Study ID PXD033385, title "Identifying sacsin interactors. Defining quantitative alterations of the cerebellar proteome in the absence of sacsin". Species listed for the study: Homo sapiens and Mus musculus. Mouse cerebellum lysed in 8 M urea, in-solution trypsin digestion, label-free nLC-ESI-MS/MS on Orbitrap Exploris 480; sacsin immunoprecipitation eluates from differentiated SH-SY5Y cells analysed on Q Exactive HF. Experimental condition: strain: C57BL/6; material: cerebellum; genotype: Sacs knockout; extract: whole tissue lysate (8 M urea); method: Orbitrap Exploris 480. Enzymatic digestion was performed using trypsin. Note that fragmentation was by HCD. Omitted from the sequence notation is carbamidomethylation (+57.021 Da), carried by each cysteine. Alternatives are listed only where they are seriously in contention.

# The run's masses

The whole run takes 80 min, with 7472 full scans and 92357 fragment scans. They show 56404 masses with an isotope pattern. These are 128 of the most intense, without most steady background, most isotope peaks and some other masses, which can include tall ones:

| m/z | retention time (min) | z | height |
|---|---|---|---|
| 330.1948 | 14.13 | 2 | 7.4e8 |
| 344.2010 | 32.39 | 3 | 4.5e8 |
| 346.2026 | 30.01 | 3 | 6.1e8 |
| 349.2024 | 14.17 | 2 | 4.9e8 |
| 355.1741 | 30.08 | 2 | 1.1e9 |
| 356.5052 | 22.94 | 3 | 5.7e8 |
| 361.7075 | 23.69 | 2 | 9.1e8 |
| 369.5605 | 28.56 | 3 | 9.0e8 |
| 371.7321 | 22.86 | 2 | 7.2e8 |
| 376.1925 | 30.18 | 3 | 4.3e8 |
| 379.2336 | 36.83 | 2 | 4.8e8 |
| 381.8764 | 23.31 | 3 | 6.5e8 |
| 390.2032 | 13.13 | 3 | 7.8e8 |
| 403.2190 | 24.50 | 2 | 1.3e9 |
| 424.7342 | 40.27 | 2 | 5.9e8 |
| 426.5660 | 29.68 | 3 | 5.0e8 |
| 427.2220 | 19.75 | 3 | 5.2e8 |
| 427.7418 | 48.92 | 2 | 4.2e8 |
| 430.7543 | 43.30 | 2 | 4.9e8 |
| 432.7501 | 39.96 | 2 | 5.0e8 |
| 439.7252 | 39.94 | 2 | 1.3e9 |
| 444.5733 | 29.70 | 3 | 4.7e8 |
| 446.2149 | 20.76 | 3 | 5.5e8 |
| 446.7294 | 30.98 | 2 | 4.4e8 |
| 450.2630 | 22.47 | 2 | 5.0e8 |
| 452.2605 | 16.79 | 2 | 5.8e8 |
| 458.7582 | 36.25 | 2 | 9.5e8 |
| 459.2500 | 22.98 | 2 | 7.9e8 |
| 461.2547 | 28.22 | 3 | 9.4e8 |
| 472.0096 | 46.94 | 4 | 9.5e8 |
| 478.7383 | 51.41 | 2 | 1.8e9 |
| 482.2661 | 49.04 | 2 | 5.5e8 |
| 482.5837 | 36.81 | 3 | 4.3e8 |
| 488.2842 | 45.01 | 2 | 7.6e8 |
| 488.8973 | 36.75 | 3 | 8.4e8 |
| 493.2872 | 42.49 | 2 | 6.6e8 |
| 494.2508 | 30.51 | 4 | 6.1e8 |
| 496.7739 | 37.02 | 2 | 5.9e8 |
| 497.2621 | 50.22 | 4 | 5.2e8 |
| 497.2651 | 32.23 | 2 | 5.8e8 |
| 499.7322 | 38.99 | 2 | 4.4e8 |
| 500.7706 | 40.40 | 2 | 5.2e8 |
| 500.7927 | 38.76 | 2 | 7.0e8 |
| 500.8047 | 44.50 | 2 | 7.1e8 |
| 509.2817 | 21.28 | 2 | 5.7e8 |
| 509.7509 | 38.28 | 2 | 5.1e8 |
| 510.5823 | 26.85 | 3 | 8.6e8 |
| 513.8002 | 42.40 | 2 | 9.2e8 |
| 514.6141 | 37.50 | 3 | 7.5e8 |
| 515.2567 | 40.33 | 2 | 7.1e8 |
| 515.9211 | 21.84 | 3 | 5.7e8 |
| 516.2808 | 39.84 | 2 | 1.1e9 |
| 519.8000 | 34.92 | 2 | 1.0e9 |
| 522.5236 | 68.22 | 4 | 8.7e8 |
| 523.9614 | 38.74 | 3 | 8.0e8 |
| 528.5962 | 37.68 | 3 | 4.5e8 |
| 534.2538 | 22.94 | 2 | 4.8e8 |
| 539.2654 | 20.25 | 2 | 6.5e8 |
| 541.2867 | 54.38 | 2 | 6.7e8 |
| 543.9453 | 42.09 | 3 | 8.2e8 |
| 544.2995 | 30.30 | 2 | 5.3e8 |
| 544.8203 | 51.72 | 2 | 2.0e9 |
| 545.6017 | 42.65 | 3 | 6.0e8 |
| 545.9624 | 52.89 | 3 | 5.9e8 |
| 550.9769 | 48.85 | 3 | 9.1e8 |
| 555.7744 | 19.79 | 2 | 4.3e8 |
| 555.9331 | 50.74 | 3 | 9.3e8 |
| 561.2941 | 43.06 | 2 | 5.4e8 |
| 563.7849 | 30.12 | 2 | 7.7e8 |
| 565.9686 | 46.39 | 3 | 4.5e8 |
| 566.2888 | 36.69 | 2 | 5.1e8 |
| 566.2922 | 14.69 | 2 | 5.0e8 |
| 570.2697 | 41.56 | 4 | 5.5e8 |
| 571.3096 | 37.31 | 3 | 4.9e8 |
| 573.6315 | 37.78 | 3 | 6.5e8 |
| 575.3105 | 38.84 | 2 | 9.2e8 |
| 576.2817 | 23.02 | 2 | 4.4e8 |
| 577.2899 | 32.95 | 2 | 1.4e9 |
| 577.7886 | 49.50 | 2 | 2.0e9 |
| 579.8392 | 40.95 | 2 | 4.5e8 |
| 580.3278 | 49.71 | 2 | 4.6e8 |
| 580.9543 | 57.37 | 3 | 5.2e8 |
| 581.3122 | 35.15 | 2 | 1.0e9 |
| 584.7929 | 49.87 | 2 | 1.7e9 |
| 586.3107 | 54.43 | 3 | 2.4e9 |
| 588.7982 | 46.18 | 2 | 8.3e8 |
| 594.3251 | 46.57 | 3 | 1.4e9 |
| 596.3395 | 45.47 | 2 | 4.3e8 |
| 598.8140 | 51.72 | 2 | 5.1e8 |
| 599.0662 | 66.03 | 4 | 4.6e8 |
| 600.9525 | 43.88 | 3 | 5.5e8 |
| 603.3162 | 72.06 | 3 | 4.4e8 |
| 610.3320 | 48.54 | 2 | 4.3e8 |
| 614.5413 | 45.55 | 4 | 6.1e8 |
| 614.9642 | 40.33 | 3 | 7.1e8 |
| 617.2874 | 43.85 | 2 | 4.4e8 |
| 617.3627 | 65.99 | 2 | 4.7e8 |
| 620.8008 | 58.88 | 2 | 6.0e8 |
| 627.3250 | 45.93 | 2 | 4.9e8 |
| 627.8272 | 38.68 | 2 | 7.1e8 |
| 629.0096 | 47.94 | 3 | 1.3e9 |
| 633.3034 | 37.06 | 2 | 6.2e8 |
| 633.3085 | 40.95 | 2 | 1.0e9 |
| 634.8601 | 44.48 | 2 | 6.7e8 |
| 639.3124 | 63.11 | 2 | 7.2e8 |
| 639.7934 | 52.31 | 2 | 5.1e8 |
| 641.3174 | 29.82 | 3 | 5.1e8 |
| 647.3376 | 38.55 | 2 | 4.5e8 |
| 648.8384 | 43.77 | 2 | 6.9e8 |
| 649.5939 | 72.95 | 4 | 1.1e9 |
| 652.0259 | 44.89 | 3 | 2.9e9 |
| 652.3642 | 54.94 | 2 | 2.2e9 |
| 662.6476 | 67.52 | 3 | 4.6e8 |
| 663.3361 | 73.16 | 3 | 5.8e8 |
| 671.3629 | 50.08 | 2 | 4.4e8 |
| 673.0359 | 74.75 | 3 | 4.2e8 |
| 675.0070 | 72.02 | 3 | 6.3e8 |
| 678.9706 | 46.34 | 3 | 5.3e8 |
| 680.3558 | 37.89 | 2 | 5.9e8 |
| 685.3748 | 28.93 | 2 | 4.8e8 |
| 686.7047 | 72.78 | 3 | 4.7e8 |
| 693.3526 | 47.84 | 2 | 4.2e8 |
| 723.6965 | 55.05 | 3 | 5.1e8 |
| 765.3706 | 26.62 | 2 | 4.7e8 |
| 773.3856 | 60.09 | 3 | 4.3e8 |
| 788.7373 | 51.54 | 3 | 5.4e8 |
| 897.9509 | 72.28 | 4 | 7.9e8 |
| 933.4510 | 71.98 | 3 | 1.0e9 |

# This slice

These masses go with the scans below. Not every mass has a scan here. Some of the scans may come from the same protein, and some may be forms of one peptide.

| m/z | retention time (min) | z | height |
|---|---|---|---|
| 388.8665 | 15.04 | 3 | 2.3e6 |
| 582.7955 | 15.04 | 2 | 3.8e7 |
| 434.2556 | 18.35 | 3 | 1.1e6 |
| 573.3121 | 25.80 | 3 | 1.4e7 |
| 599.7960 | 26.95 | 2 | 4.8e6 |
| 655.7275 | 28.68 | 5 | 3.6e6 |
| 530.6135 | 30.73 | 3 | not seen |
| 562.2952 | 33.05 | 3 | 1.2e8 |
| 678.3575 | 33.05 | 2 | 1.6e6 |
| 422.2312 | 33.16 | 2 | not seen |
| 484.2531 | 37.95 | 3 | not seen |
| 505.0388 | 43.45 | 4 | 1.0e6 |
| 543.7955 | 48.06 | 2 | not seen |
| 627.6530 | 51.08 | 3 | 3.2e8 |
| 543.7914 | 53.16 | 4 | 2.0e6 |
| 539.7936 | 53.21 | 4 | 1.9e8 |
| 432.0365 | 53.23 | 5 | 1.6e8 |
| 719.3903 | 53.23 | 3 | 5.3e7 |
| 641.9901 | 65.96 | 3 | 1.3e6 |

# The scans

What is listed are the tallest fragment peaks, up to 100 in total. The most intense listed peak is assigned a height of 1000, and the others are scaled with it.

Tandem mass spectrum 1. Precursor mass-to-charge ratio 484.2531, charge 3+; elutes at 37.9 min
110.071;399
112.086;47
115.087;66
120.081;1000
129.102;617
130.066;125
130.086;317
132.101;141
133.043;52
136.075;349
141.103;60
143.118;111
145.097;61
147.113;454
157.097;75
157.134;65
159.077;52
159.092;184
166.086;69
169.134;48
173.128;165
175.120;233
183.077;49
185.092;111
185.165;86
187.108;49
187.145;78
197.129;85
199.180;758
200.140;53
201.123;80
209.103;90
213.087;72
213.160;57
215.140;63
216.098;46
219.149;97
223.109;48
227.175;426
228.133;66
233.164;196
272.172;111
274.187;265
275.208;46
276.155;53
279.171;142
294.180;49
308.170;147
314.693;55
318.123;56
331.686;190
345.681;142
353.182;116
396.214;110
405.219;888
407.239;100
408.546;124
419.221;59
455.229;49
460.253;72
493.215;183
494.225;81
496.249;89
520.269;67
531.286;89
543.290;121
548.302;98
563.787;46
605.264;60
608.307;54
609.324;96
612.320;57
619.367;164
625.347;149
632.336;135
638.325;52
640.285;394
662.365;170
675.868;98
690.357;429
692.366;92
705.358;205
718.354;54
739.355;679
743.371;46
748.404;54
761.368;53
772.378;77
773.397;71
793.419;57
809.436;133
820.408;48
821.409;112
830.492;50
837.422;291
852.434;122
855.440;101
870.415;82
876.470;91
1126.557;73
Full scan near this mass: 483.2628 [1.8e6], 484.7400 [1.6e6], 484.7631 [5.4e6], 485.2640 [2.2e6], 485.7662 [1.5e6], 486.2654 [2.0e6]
Rank 1: AHVVPWETAADVR 0.99
Fragment assignments: H immonium = 110.071, R-NH3 immonium = 112.086, W immonium = 159.092, y1 = 175.120, b2 = 209.103, y2 = 274.187, b3 = 308.170, b4 = 407.239, y4 = 460.253, b9++ = 496.249, y5 = 531.286, y10-NH3++ = 563.787, y6 = 632.336, y12++ = 690.357, y7-H2O = 743.371, y7 = 761.368, y10-NH3 = 1126.557

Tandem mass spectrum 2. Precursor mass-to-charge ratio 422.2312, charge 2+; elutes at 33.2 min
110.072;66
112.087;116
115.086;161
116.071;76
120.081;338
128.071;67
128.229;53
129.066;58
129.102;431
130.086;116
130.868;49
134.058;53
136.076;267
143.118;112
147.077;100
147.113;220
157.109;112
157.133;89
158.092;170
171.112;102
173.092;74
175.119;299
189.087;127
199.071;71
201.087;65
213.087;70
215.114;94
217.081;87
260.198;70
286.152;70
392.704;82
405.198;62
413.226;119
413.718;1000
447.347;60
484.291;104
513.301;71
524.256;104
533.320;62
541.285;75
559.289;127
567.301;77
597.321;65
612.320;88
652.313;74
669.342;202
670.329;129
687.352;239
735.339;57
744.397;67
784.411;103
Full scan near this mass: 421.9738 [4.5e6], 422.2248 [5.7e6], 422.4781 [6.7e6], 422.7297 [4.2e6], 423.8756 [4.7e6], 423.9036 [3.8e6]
Rank 1: RQQQAGR 0.99
Fragment assignments: R-NH3 immonium = 112.087, int. AG = 129.066, y1-H2O = 157.109, y1-NH3 = 158.092, y1 = 175.119, y2-NH3 = 215.114, y3-NH3 = 286.152, b3 = 413.226, parent-NH3++ = 413.718, b4-NH3 = 524.256, b4 = 541.285, y5 = 559.289, b5 = 612.320, b6-NH3 = 652.313, b6 = 669.342, y6-NH3 = 670.329, y6 = 687.352

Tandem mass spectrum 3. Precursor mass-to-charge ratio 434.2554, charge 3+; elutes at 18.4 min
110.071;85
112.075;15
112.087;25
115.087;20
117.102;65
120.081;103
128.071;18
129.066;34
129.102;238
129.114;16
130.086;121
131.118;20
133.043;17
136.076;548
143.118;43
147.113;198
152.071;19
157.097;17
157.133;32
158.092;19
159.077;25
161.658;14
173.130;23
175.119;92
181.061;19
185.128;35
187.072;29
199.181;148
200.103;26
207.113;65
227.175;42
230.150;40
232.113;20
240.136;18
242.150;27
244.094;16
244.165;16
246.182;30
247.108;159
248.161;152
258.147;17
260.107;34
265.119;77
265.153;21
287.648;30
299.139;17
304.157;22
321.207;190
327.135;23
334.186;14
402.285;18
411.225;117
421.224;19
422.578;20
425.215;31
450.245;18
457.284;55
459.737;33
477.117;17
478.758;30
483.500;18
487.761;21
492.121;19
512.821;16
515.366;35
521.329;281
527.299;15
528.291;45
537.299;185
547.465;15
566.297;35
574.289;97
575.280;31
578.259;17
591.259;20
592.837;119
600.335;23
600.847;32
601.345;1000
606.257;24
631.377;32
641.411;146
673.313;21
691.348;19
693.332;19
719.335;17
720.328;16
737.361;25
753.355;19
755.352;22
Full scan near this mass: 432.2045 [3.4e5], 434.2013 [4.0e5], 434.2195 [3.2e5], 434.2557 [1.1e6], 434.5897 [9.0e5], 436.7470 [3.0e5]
Rank 1: VCARGEIIRVK 0.99
Fragment assignments: R-NH3 immonium = 112.087, y1-H2O = 129.102, R immonium = 129.114, y1-NH3 = 130.086, C(cam) immonium = 133.043, y1 = 147.113, a2 = 232.113, y2 = 246.182, b2 = 260.107, y3 = 402.285, b8++ = 450.245, y9-NH3++ = 512.821, y4 = 515.366, y9++ = 521.329, b9++ = 528.291, y10-NH3++ = 592.837, y10++ = 601.345, b6 = 673.313

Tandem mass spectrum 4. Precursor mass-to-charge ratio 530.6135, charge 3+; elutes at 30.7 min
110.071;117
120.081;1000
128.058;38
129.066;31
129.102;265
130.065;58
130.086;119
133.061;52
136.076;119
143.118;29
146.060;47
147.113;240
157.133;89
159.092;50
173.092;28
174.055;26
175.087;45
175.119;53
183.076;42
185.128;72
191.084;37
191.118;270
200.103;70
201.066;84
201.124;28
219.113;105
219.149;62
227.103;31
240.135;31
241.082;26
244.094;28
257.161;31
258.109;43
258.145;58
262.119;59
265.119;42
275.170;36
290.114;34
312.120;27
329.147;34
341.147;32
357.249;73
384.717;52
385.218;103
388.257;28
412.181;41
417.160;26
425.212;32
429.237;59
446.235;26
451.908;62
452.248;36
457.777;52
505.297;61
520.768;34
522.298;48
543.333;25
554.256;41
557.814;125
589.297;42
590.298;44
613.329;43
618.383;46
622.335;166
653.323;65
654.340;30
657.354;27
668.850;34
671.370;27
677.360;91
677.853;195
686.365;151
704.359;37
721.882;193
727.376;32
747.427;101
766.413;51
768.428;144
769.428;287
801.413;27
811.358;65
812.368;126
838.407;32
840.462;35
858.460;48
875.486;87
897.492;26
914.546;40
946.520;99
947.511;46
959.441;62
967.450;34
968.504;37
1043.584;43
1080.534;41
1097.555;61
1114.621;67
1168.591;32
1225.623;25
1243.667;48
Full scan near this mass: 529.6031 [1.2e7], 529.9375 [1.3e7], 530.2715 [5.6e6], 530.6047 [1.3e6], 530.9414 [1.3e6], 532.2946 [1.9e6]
Rank 1: FAQEAEAARVELQK 0.99
Fragment assignments: F immonium = 120.081, y1-H2O = 129.102, y1-NH3 = 130.086, y1 = 147.113, a2 = 191.118, int. AQ = 200.103, b2 = 219.113, y2-H2O = 257.161, int. QE = 258.109, y2-NH3 = 258.145, y2 = 275.170, int. AQE = 329.147, int. RVE = 385.218, y3 = 388.257, y8++ = 457.777, y9++ = 522.298, y10++ = 557.814, y11-H2O++ = 613.329, y11++ = 622.335, y12-H2O++ = 677.360, y12-NH3++ = 677.853, y12++ = 686.365, y13++ = 721.882, y8 = 914.546, y9 = 1043.584, y10 = 1114.621, y11 = 1243.667

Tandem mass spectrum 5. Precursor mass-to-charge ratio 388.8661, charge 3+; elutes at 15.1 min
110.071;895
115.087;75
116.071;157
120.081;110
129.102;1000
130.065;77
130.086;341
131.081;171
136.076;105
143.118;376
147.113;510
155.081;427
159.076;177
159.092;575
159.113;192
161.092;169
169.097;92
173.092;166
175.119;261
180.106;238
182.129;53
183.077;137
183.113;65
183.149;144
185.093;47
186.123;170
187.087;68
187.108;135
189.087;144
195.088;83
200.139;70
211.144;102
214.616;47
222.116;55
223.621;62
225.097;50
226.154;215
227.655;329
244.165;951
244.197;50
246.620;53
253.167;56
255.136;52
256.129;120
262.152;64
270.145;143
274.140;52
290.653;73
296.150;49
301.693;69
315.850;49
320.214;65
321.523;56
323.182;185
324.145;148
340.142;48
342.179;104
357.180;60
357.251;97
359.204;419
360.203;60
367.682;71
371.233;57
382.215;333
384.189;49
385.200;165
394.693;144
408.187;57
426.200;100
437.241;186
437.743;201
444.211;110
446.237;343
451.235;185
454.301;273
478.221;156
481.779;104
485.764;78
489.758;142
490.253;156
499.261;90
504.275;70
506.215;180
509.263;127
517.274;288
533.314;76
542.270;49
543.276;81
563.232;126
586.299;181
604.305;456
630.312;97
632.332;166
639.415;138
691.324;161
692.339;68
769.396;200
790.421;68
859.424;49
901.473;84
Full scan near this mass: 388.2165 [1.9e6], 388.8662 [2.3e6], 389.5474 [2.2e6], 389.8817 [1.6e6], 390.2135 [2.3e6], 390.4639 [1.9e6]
Rank 1: TSVSSVSASPSR 0.99
Fragment assignments: a2 = 161.092, y1 = 175.119, y3++ = 180.106, b2 = 189.087, y4-H2O++ = 214.616, y4++ = 223.621, int. ASP = 256.129, y2 = 262.152, b3-H2O = 270.145, int. SVS = 274.140, y3-NH3 = 342.179, b4-H2O = 357.180, y3 = 359.204, b5-H2O = 444.211, y4 = 446.237, y5-H2O = 499.261, y5 = 517.274, b6-H2O = 543.276, y6-H2O = 586.299, y6 = 604.305, b7-H2O = 630.312, y9-H2O = 859.424

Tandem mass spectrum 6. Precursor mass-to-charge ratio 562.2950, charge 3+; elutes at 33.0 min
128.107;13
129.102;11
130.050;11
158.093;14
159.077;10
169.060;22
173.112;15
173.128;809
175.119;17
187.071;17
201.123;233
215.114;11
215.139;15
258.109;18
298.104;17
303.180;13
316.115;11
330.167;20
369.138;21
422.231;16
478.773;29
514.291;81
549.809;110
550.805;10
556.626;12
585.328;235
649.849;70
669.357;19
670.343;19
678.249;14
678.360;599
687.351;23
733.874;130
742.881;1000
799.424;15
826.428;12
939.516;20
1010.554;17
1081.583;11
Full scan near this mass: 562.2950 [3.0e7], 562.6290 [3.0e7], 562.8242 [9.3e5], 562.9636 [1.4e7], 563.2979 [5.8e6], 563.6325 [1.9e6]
Rank 1: SLEGEAAALRQQQAGR 0.99
Fragment assignments: y1-NH3 = 158.093, int. EG-CO = 159.077, int. EG-H2O = 169.060, a2 = 173.128, y1 = 175.119, int. EG = 187.071, b2 = 201.123, y2-NH3 = 215.114, int. GEA = 258.109, int. EGE-H2O = 298.104, y3 = 303.180, int. EGE = 316.115, b3 = 330.167, y7++ = 422.231, y8++ = 478.773, y9++ = 514.291, y10++ = 549.809, parent-NH3+++ = 556.626, y11++ = 585.328, y12++ = 649.849, y13-H2O++ = 669.357, y13++ = 678.360, y6 = 687.351, y14-H2O++ = 733.874, y14++ = 742.881, y15++ = 799.424, y7-NH3 = 826.428, y8-NH3 = 939.516, y9-NH3 = 1010.554, y10-NH3 = 1081.583

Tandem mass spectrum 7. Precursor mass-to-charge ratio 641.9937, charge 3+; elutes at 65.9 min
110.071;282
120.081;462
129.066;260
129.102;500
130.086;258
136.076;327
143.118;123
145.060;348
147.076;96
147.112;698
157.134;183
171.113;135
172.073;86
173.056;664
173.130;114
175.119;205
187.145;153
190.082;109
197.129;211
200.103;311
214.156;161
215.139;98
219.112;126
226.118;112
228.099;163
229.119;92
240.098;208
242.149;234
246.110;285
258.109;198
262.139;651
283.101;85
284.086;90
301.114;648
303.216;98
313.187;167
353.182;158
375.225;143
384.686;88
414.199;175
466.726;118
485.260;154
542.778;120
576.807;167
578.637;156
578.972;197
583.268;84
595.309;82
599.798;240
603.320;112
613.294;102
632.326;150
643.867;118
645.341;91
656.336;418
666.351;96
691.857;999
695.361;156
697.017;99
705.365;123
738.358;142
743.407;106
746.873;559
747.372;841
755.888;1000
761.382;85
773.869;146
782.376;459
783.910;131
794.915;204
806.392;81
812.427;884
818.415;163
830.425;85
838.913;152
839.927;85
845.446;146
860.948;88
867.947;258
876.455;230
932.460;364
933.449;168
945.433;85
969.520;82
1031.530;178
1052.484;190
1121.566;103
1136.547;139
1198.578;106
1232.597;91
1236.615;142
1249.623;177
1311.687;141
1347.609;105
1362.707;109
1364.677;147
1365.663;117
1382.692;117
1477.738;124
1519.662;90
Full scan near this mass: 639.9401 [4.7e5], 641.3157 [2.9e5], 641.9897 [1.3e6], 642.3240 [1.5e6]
Rank 1: (+43.01)-EQLQALNDRFAGYIDK 0.90
Fragment assignments: F immonium = 120.081, int. AG = 129.066, y1-H2O = 129.102, y1-NH3 = 130.086, Y immonium = 136.076, a1 = 145.060, y1 = 147.112, b1 = 173.056, int. QA = 200.103, int. QL-CO = 214.156, int. FA = 219.112, int. ID = 229.119, int. QL = 242.149, y2 = 262.139, b2-H2O = 283.101, b2-NH3 = 284.086, b2 = 301.114, int. LQA = 313.187, y3 = 375.225, b3 = 414.199, y8++ = 485.260, y9++ = 542.778, y5 = 595.309, y10++ = 599.798, b5 = 613.294, y11++ = 656.336, y6 = 666.351, y12++ = 691.857, y13-H2O++ = 746.873, y13-NH3++ = 747.372, y13++ = 755.888, y14++ = 812.427, y15-NH3++ = 867.947, y15++ = 876.455, y8 = 969.520, y10 = 1198.578, y11 = 1311.687, y12-H2O = 1364.677, y12-NH3 = 1365.663, y12 = 1382.692

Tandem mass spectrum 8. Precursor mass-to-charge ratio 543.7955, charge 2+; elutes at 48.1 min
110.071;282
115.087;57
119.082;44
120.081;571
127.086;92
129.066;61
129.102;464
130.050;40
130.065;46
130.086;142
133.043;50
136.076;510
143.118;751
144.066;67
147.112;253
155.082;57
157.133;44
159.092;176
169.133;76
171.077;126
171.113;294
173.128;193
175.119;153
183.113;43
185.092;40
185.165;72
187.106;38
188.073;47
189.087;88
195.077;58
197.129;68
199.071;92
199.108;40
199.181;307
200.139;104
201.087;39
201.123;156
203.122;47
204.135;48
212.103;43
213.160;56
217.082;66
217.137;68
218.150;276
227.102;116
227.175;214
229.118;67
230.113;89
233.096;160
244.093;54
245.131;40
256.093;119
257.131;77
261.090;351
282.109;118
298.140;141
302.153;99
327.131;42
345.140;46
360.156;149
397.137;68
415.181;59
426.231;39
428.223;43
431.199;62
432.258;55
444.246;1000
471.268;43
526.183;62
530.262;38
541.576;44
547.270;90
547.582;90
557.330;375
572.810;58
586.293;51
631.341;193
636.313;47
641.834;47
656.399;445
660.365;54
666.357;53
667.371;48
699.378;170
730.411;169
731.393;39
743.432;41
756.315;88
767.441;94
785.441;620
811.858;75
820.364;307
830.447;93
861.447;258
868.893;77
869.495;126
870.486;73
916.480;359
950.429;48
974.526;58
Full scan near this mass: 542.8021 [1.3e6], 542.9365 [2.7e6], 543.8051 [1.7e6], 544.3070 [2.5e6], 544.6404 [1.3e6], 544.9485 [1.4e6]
Rank 1: GLMEVLPEAK 0.99
Fragment assignments: y1-H2O = 129.102, y1-NH3 = 130.086, a2 = 143.118, y1 = 147.112, b2 = 171.113, y2-H2O = 200.139, y2-NH3 = 201.123, y2 = 218.150, int. PEA = 298.140, b3 = 302.153, int. MEV = 360.156, y4-H2O = 426.231, b4 = 431.199, y4 = 444.246, b5 = 530.262, y5 = 557.330, y6 = 656.399, y7 = 785.441, y8 = 916.480

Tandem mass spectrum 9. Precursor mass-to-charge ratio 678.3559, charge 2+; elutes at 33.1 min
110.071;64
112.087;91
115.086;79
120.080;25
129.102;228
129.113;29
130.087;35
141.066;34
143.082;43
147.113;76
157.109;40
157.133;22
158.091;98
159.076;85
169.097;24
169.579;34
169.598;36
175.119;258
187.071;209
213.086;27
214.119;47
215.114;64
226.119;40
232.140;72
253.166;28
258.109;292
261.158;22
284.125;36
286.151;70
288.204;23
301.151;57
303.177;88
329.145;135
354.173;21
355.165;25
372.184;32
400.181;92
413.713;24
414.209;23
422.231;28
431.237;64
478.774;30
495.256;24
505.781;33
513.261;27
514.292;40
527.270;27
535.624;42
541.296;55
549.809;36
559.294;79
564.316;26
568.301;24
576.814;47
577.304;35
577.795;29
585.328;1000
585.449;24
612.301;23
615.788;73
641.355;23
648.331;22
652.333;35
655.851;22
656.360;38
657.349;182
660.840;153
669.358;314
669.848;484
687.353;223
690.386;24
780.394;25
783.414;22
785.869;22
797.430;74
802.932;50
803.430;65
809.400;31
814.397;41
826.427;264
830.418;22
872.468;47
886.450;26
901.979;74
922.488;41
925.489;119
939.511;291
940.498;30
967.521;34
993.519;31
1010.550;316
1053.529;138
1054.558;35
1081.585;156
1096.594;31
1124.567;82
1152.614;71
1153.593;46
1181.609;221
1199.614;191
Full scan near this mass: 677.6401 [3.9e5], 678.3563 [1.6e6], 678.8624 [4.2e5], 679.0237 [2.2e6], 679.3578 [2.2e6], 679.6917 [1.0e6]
Against scan 6, the neutral mass is about 329.17 Da lighter. The two peak together, so the shorter may have broken off the longer in the ion source. Shared peaks include scan 6's y1, y3, y6, y7++, y8++, y9++, y10++ and y11++.
Rank 1: GEAAALRQQQAGR 0.90
Fragment assignments: R-NH3 immonium = 112.087, int. AA-CO = 115.086, R immonium = 129.113, int. AA = 143.082, y1-H2O = 157.109, y1-NH3 = 158.091, a2 = 159.076, y1 = 175.119, b2 = 187.071, int. AAA = 214.119, y2-NH3 = 215.114, y2 = 232.140, b3 = 258.109, y3-NH3 = 286.151, a4 = 301.151, y3 = 303.177, b4 = 329.145, b5 = 400.181, y7-NH3++ = 413.713, y4-NH3 = 414.209, y7++ = 422.231, y4 = 431.237, y8++ = 478.774, b6-H2O = 495.256, y9-NH3++ = 505.781, b6 = 513.261, y9++ = 514.292, b10++ = 527.270, y10-NH3++ = 541.296, y10++ = 549.809, y5 = 559.294, y11-NH3++ = 576.814, y11++ = 585.328, b7-NH3 = 652.333, parent-NH3++ = 669.848, y6 = 687.353, b8-NH3 = 780.394, b8 = 797.430, y7-NH3 = 826.427, b9 = 925.489, y8-NH3 = 939.511, y9-NH3 = 1010.550, b10 = 1053.529, y10-NH3 = 1081.585, b11 = 1124.567, y11-NH3 = 1152.614, b12 = 1181.609

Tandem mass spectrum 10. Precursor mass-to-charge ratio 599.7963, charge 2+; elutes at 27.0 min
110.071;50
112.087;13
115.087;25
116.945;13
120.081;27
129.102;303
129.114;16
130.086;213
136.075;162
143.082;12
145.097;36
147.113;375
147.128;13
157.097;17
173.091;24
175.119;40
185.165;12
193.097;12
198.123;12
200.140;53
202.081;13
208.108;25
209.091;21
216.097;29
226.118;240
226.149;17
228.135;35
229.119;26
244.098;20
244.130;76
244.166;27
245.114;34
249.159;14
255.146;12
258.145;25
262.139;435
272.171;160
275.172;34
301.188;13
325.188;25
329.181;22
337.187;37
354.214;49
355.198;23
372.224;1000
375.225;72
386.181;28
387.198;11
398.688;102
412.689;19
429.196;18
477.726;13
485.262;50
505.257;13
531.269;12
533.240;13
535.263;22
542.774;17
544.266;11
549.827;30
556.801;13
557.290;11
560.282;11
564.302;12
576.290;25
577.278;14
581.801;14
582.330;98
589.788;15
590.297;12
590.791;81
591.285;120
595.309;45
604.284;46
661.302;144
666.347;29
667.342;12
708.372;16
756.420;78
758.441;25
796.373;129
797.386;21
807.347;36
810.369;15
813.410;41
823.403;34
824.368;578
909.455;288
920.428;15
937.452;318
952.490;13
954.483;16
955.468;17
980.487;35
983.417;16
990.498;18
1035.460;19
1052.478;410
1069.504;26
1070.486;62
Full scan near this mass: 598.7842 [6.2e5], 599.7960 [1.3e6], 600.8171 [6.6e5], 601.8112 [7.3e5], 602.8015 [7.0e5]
Relative to scan 7, this peptide measures about 725.38 Da lighter. The peaks in common include that scan's y1, y2, y3, y5, y6, y8++ and y9++.
Rank 1: NDRFAGYIDK 0.99
Fragment assignments: R-NH3 immonium = 112.087, F immonium = 120.081, y1-H2O = 129.102, R immonium = 129.114, y1-NH3 = 130.086, Y immonium = 136.075, y1 = 147.113, a2 = 202.081, int. ID = 229.119, y2-H2O = 244.130, y2-NH3 = 245.114, y2 = 262.139, y3 = 375.225, b3 = 386.181, b7++ = 412.689, y8++ = 485.262, b4 = 533.240, y9++ = 542.774, a5 = 576.290, parent-H2O++ = 590.791, parent-NH3++ = 591.285, y5 = 595.309, b5 = 604.284, b6 = 661.302, y6 = 666.347, a7 = 796.373, b7-NH3 = 807.347, y7 = 813.410, b7 = 824.368, a8 = 909.455, b8-NH3 = 920.428, b8 = 937.452, y8-NH3 = 952.490, b9-NH3 = 1035.460, b9 = 1052.478

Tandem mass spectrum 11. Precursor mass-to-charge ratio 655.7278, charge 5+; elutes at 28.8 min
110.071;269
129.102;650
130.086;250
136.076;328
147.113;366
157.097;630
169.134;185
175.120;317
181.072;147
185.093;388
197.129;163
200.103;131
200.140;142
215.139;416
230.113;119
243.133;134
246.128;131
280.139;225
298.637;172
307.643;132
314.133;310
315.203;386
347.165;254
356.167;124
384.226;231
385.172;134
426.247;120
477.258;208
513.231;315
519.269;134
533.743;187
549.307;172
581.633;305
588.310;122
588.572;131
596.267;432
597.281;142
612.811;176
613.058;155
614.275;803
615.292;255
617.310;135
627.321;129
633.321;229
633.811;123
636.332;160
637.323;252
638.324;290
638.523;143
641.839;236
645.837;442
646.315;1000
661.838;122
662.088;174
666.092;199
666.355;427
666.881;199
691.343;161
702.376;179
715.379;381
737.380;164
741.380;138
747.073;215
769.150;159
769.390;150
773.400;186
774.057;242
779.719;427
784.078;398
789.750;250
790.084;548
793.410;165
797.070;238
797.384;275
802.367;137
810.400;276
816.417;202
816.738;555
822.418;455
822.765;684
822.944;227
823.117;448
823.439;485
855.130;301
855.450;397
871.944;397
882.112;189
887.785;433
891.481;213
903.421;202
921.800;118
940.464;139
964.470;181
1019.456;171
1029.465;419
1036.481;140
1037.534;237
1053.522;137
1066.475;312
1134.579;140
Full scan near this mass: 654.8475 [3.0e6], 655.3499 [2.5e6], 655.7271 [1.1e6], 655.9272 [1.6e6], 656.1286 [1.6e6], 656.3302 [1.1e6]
Rank 1: unidentified

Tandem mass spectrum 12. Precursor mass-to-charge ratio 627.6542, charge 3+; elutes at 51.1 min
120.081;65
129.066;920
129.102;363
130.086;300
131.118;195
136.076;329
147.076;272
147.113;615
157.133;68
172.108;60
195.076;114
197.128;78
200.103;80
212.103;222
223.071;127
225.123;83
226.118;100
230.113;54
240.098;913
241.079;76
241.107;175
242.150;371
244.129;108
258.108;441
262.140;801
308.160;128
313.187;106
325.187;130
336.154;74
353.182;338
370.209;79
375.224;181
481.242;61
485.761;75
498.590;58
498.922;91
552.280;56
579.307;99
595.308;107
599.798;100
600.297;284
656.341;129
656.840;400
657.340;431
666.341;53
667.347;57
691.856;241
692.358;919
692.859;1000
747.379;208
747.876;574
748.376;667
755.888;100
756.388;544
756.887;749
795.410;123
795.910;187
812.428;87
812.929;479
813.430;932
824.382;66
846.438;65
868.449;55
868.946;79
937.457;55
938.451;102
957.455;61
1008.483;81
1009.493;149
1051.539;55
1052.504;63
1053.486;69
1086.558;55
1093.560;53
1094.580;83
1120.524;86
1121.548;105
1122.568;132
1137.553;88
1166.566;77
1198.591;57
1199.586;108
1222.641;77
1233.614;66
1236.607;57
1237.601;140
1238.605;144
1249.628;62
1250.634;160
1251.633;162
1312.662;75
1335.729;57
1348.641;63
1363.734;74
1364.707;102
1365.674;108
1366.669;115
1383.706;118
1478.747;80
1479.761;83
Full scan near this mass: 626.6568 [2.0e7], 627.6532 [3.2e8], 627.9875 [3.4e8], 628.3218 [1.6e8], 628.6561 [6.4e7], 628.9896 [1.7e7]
Against scan 7, this peptide measures about 43.02 Da lighter. Recurring here: scan 7's y5, y6, y10, y10++, y11++, y12++, y13++ and y14++.
Rank 1: EQLQALNDRFAGYIDK 0.99
Fragment assignments: F immonium = 120.081, y1-H2O = 129.102, y1-NH3 = 130.086, Y immonium = 136.076, y1 = 147.113, a2 = 230.113, b2-H2O = 240.098, b2-NH3 = 241.079, y2-H2O = 244.129, b2 = 258.108, y2 = 262.140, int. LQA = 313.187, b3-H2O = 353.182, int. QLQ = 370.209, y3 = 375.224, b4-H2O = 481.242, b5-H2O = 552.280, y5 = 595.308, y10++ = 599.798, y11++ = 656.341, y6 = 666.341, y12++ = 691.856, y13-NH3++ = 747.379, y13++ = 755.888, y7-H2O = 795.410, y14++ = 812.428, y10 = 1198.591, y12-H2O = 1364.707, y12-NH3 = 1365.674, y12-NH3 isotope = 1366.669

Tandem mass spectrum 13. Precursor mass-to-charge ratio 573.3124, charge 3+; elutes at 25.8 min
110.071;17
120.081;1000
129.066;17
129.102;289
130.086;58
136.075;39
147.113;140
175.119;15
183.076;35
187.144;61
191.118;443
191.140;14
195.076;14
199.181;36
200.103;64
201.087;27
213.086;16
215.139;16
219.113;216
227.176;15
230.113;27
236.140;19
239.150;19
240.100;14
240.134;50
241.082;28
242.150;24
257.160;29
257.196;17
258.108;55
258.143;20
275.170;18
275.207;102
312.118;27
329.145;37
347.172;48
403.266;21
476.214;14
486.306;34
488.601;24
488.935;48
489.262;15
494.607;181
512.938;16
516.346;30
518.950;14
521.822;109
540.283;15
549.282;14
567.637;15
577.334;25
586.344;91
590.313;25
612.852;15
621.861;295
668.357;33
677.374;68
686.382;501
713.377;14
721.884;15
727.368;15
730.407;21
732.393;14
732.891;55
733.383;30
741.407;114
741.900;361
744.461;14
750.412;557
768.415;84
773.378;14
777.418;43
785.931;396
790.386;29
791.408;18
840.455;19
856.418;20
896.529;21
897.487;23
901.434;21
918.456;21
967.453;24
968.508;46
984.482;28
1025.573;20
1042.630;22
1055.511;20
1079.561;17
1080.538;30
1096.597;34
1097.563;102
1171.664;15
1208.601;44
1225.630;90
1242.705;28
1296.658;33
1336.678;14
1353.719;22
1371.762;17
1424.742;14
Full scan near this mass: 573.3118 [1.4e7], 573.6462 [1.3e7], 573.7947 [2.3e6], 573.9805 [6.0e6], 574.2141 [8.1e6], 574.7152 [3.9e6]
Compared with scan 4, the neutral mass is about 128.10 Da heavier. Shared peaks include scan 4's b2 and y1. Moved by the same mass, divided by the ion's charge: that scan's y2 to 403.266 (y3 here), y3 to 516.346 (y4 here), y8 to 1042.630 (y9 here), y8++ to 521.822 (y9++ here), y9++ to 586.344 (y10++ here).
Rank 1: FAQEAEAARVELQKK 0.99
Fragment assignments: F immonium = 120.081, y1-H2O = 129.102, y1-NH3 = 130.086, y1 = 147.113, int. EA-H2O = 183.076, a2 = 191.118, int. AQ = 200.103, int. EA = 201.087, b2 = 219.113, int. QE-CO = 230.113, int. LQ = 242.150, int. QK = 257.160, y2-H2O = 257.196, int. QE = 258.108, y2 = 275.207, int. AQE = 329.145, b3 = 347.172, y3 = 403.266, b4 = 476.214, y8++ = 486.306, y4 = 516.346, y9++ = 521.822, parent-NH3+++ = 567.637, y10-H2O++ = 577.334, y10++ = 586.344, y11-H2O++ = 612.852, y11++ = 621.861, y12-H2O++ = 677.374, y12++ = 686.382, y13-H2O++ = 741.407, y13-NH3++ = 741.900, y6 = 744.461, y13++ = 750.412, y14++ = 785.931, y9 = 1042.630, y11 = 1242.705, y12 = 1371.762

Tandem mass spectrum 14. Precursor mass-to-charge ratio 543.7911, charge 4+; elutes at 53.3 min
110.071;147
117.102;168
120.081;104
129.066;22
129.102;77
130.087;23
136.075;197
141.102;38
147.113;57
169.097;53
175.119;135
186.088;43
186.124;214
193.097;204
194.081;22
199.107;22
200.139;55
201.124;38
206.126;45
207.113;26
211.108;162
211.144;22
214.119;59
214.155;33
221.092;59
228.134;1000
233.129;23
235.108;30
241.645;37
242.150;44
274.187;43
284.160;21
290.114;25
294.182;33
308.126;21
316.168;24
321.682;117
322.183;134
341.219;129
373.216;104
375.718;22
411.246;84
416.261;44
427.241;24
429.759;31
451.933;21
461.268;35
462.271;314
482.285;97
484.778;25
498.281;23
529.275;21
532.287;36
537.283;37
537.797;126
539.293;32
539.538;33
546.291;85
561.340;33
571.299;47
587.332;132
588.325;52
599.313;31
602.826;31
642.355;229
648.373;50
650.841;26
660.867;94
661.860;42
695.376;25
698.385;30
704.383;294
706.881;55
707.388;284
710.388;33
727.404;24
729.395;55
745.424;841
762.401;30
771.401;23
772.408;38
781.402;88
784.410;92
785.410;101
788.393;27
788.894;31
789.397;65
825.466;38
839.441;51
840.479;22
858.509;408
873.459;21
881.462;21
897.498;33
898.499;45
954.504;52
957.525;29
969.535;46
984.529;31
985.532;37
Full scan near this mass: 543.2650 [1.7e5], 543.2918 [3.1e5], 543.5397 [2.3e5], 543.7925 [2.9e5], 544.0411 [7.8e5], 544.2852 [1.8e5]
Rank 1: none found

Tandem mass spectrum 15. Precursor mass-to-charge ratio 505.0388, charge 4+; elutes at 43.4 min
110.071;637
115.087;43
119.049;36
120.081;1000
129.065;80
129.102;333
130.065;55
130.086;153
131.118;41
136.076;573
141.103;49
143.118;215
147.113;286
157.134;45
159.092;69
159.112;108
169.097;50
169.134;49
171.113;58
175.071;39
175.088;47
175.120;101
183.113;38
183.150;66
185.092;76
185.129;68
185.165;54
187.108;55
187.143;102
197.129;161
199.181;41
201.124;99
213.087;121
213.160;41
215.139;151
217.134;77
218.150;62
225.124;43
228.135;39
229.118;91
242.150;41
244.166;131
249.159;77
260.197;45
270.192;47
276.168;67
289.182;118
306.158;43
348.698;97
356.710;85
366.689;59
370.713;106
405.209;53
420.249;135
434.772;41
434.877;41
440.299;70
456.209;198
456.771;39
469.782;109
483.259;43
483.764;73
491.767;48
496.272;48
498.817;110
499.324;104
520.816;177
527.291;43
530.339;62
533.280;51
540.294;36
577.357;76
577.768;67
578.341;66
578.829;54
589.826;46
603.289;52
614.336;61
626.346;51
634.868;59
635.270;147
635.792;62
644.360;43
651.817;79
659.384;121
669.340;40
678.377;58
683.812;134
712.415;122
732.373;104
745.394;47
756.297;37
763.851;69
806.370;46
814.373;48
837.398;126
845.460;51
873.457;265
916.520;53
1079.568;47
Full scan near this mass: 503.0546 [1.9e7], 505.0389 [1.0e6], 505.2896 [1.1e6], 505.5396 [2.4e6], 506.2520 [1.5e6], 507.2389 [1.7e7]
Rank 1: RLGLHYVVYSGLENIRK 0.99
Fragment assignments: H immonium = 110.071, y1-H2O = 129.102, y1-NH3 = 130.086, Y immonium = 136.076, y1 = 147.113, b2 = 270.192, b5++ = 289.182, b6++ = 370.713, b7++ = 420.249, b4 = 440.299, b8++ = 469.782, y4 = 530.339, y9++ = 540.294, b5 = 577.357, y10++ = 589.826, b11-H2O++ = 614.336, y5 = 659.384, y8 = 916.520

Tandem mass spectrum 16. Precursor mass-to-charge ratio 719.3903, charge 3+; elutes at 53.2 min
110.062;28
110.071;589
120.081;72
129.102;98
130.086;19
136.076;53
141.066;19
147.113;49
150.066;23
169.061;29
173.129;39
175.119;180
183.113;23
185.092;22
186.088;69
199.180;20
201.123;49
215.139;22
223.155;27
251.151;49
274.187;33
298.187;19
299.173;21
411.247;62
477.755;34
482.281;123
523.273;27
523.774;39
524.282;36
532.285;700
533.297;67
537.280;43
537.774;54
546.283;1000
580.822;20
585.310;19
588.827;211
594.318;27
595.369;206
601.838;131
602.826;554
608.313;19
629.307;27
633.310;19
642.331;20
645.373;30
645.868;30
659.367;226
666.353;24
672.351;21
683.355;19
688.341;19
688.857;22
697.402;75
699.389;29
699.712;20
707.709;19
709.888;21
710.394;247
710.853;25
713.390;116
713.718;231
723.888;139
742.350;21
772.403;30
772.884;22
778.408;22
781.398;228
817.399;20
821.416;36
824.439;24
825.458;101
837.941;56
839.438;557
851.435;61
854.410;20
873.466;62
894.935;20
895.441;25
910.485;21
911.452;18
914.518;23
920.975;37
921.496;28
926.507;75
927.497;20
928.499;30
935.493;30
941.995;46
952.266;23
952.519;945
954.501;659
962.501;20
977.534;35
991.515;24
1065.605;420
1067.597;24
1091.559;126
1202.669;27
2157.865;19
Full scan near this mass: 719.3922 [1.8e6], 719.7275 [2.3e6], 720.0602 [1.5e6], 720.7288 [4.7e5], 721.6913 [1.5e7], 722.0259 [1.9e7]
Rank 1: GQLRLEQEHLLEDIAHVR 0.99
Fragment assignments: H immonium = 110.071, b2-NH3 = 169.061, y1 = 175.119, b2 = 186.088, int. HL-CO = 223.155, int. HL = 251.151, y2 = 274.187, y5++ = 298.187, b3 = 299.173, y3 = 411.247, b8++ = 477.755, y4 = 482.281, b9-H2O++ = 537.280, b9-NH3++ = 537.774, b9++ = 546.283, b10-NH3++ = 594.318, y5 = 595.369, y10++ = 601.838, b10++ = 602.826, b11++ = 659.367, y11++ = 666.353, b6 = 697.402, y6 = 710.394, parent-H2O+++ = 713.390, parent-NH3+++ = 713.718, b12++ = 723.888, b13-H2O++ = 772.403, b13-NH3++ = 772.884, b13++ = 781.398, y7-H2O = 821.416, b7 = 825.458, b14++ = 837.941, y7 = 839.438, b15++ = 873.466, y15-NH3++ = 920.975, a8 = 926.507, y8-NH3 = 935.493, b16++ = 941.995, y8 = 952.519, b8 = 954.501, y16-NH3++ = 977.534, b17++ = 991.515, y9 = 1065.605, b9 = 1091.559, y10 = 1202.669

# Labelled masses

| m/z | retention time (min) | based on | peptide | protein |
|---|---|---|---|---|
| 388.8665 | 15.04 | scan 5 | TSVSSVSASPSR | Nefh |
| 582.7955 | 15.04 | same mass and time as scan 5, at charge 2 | TSVSSVSASPSR | Nefh |
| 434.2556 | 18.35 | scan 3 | VCARGEIIRVK | Ppa1 |
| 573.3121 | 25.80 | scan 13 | FAQEAEAARVELQKK | Nefh |
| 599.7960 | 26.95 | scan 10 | NDRFAGYIDK | Nefh |
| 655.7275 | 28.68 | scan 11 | unknown | - |
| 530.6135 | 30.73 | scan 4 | FAQEAEAARVELQK | Nefh |
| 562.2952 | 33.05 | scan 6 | SLEGEAAALRQQQAGR | Nefh |
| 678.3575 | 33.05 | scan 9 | GEAAALRQQQAGR | Nefh |
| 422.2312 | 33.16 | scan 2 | RQQQAGR | Nefh |
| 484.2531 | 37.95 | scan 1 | AHVVPWETAADVR | Phospho1 |
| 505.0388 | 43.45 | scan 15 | RLGLHYVVYSGLENIRK | Nmral1 |
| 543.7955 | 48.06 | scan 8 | GLMEVLPEAK | Adprh |
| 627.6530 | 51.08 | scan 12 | EQLQALNDRFAGYIDK | Nefh |
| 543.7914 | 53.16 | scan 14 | unknown | - |
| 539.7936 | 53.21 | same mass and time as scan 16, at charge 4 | GQLRLEQEHLLEDIAHVR | Nefh |
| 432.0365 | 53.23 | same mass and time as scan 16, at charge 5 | GQLRLEQEHLLEDIAHVR | Nefh |
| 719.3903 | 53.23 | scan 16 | GQLRLEQEHLLEDIAHVR | Nefh |
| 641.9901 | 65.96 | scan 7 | (+43.01)-EQLQALNDRFAGYIDK | Nefh |

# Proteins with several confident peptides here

- Scans 2, 4, 5, 6, 7, 9, 10, 12, 13 and 16: 9 peptides of Neurofilament heavy polypeptide (Nefh, P19246). These scans cover residues 53-64, 97-112, 122-137, 163-180 and 203-217 of its 1090 residues.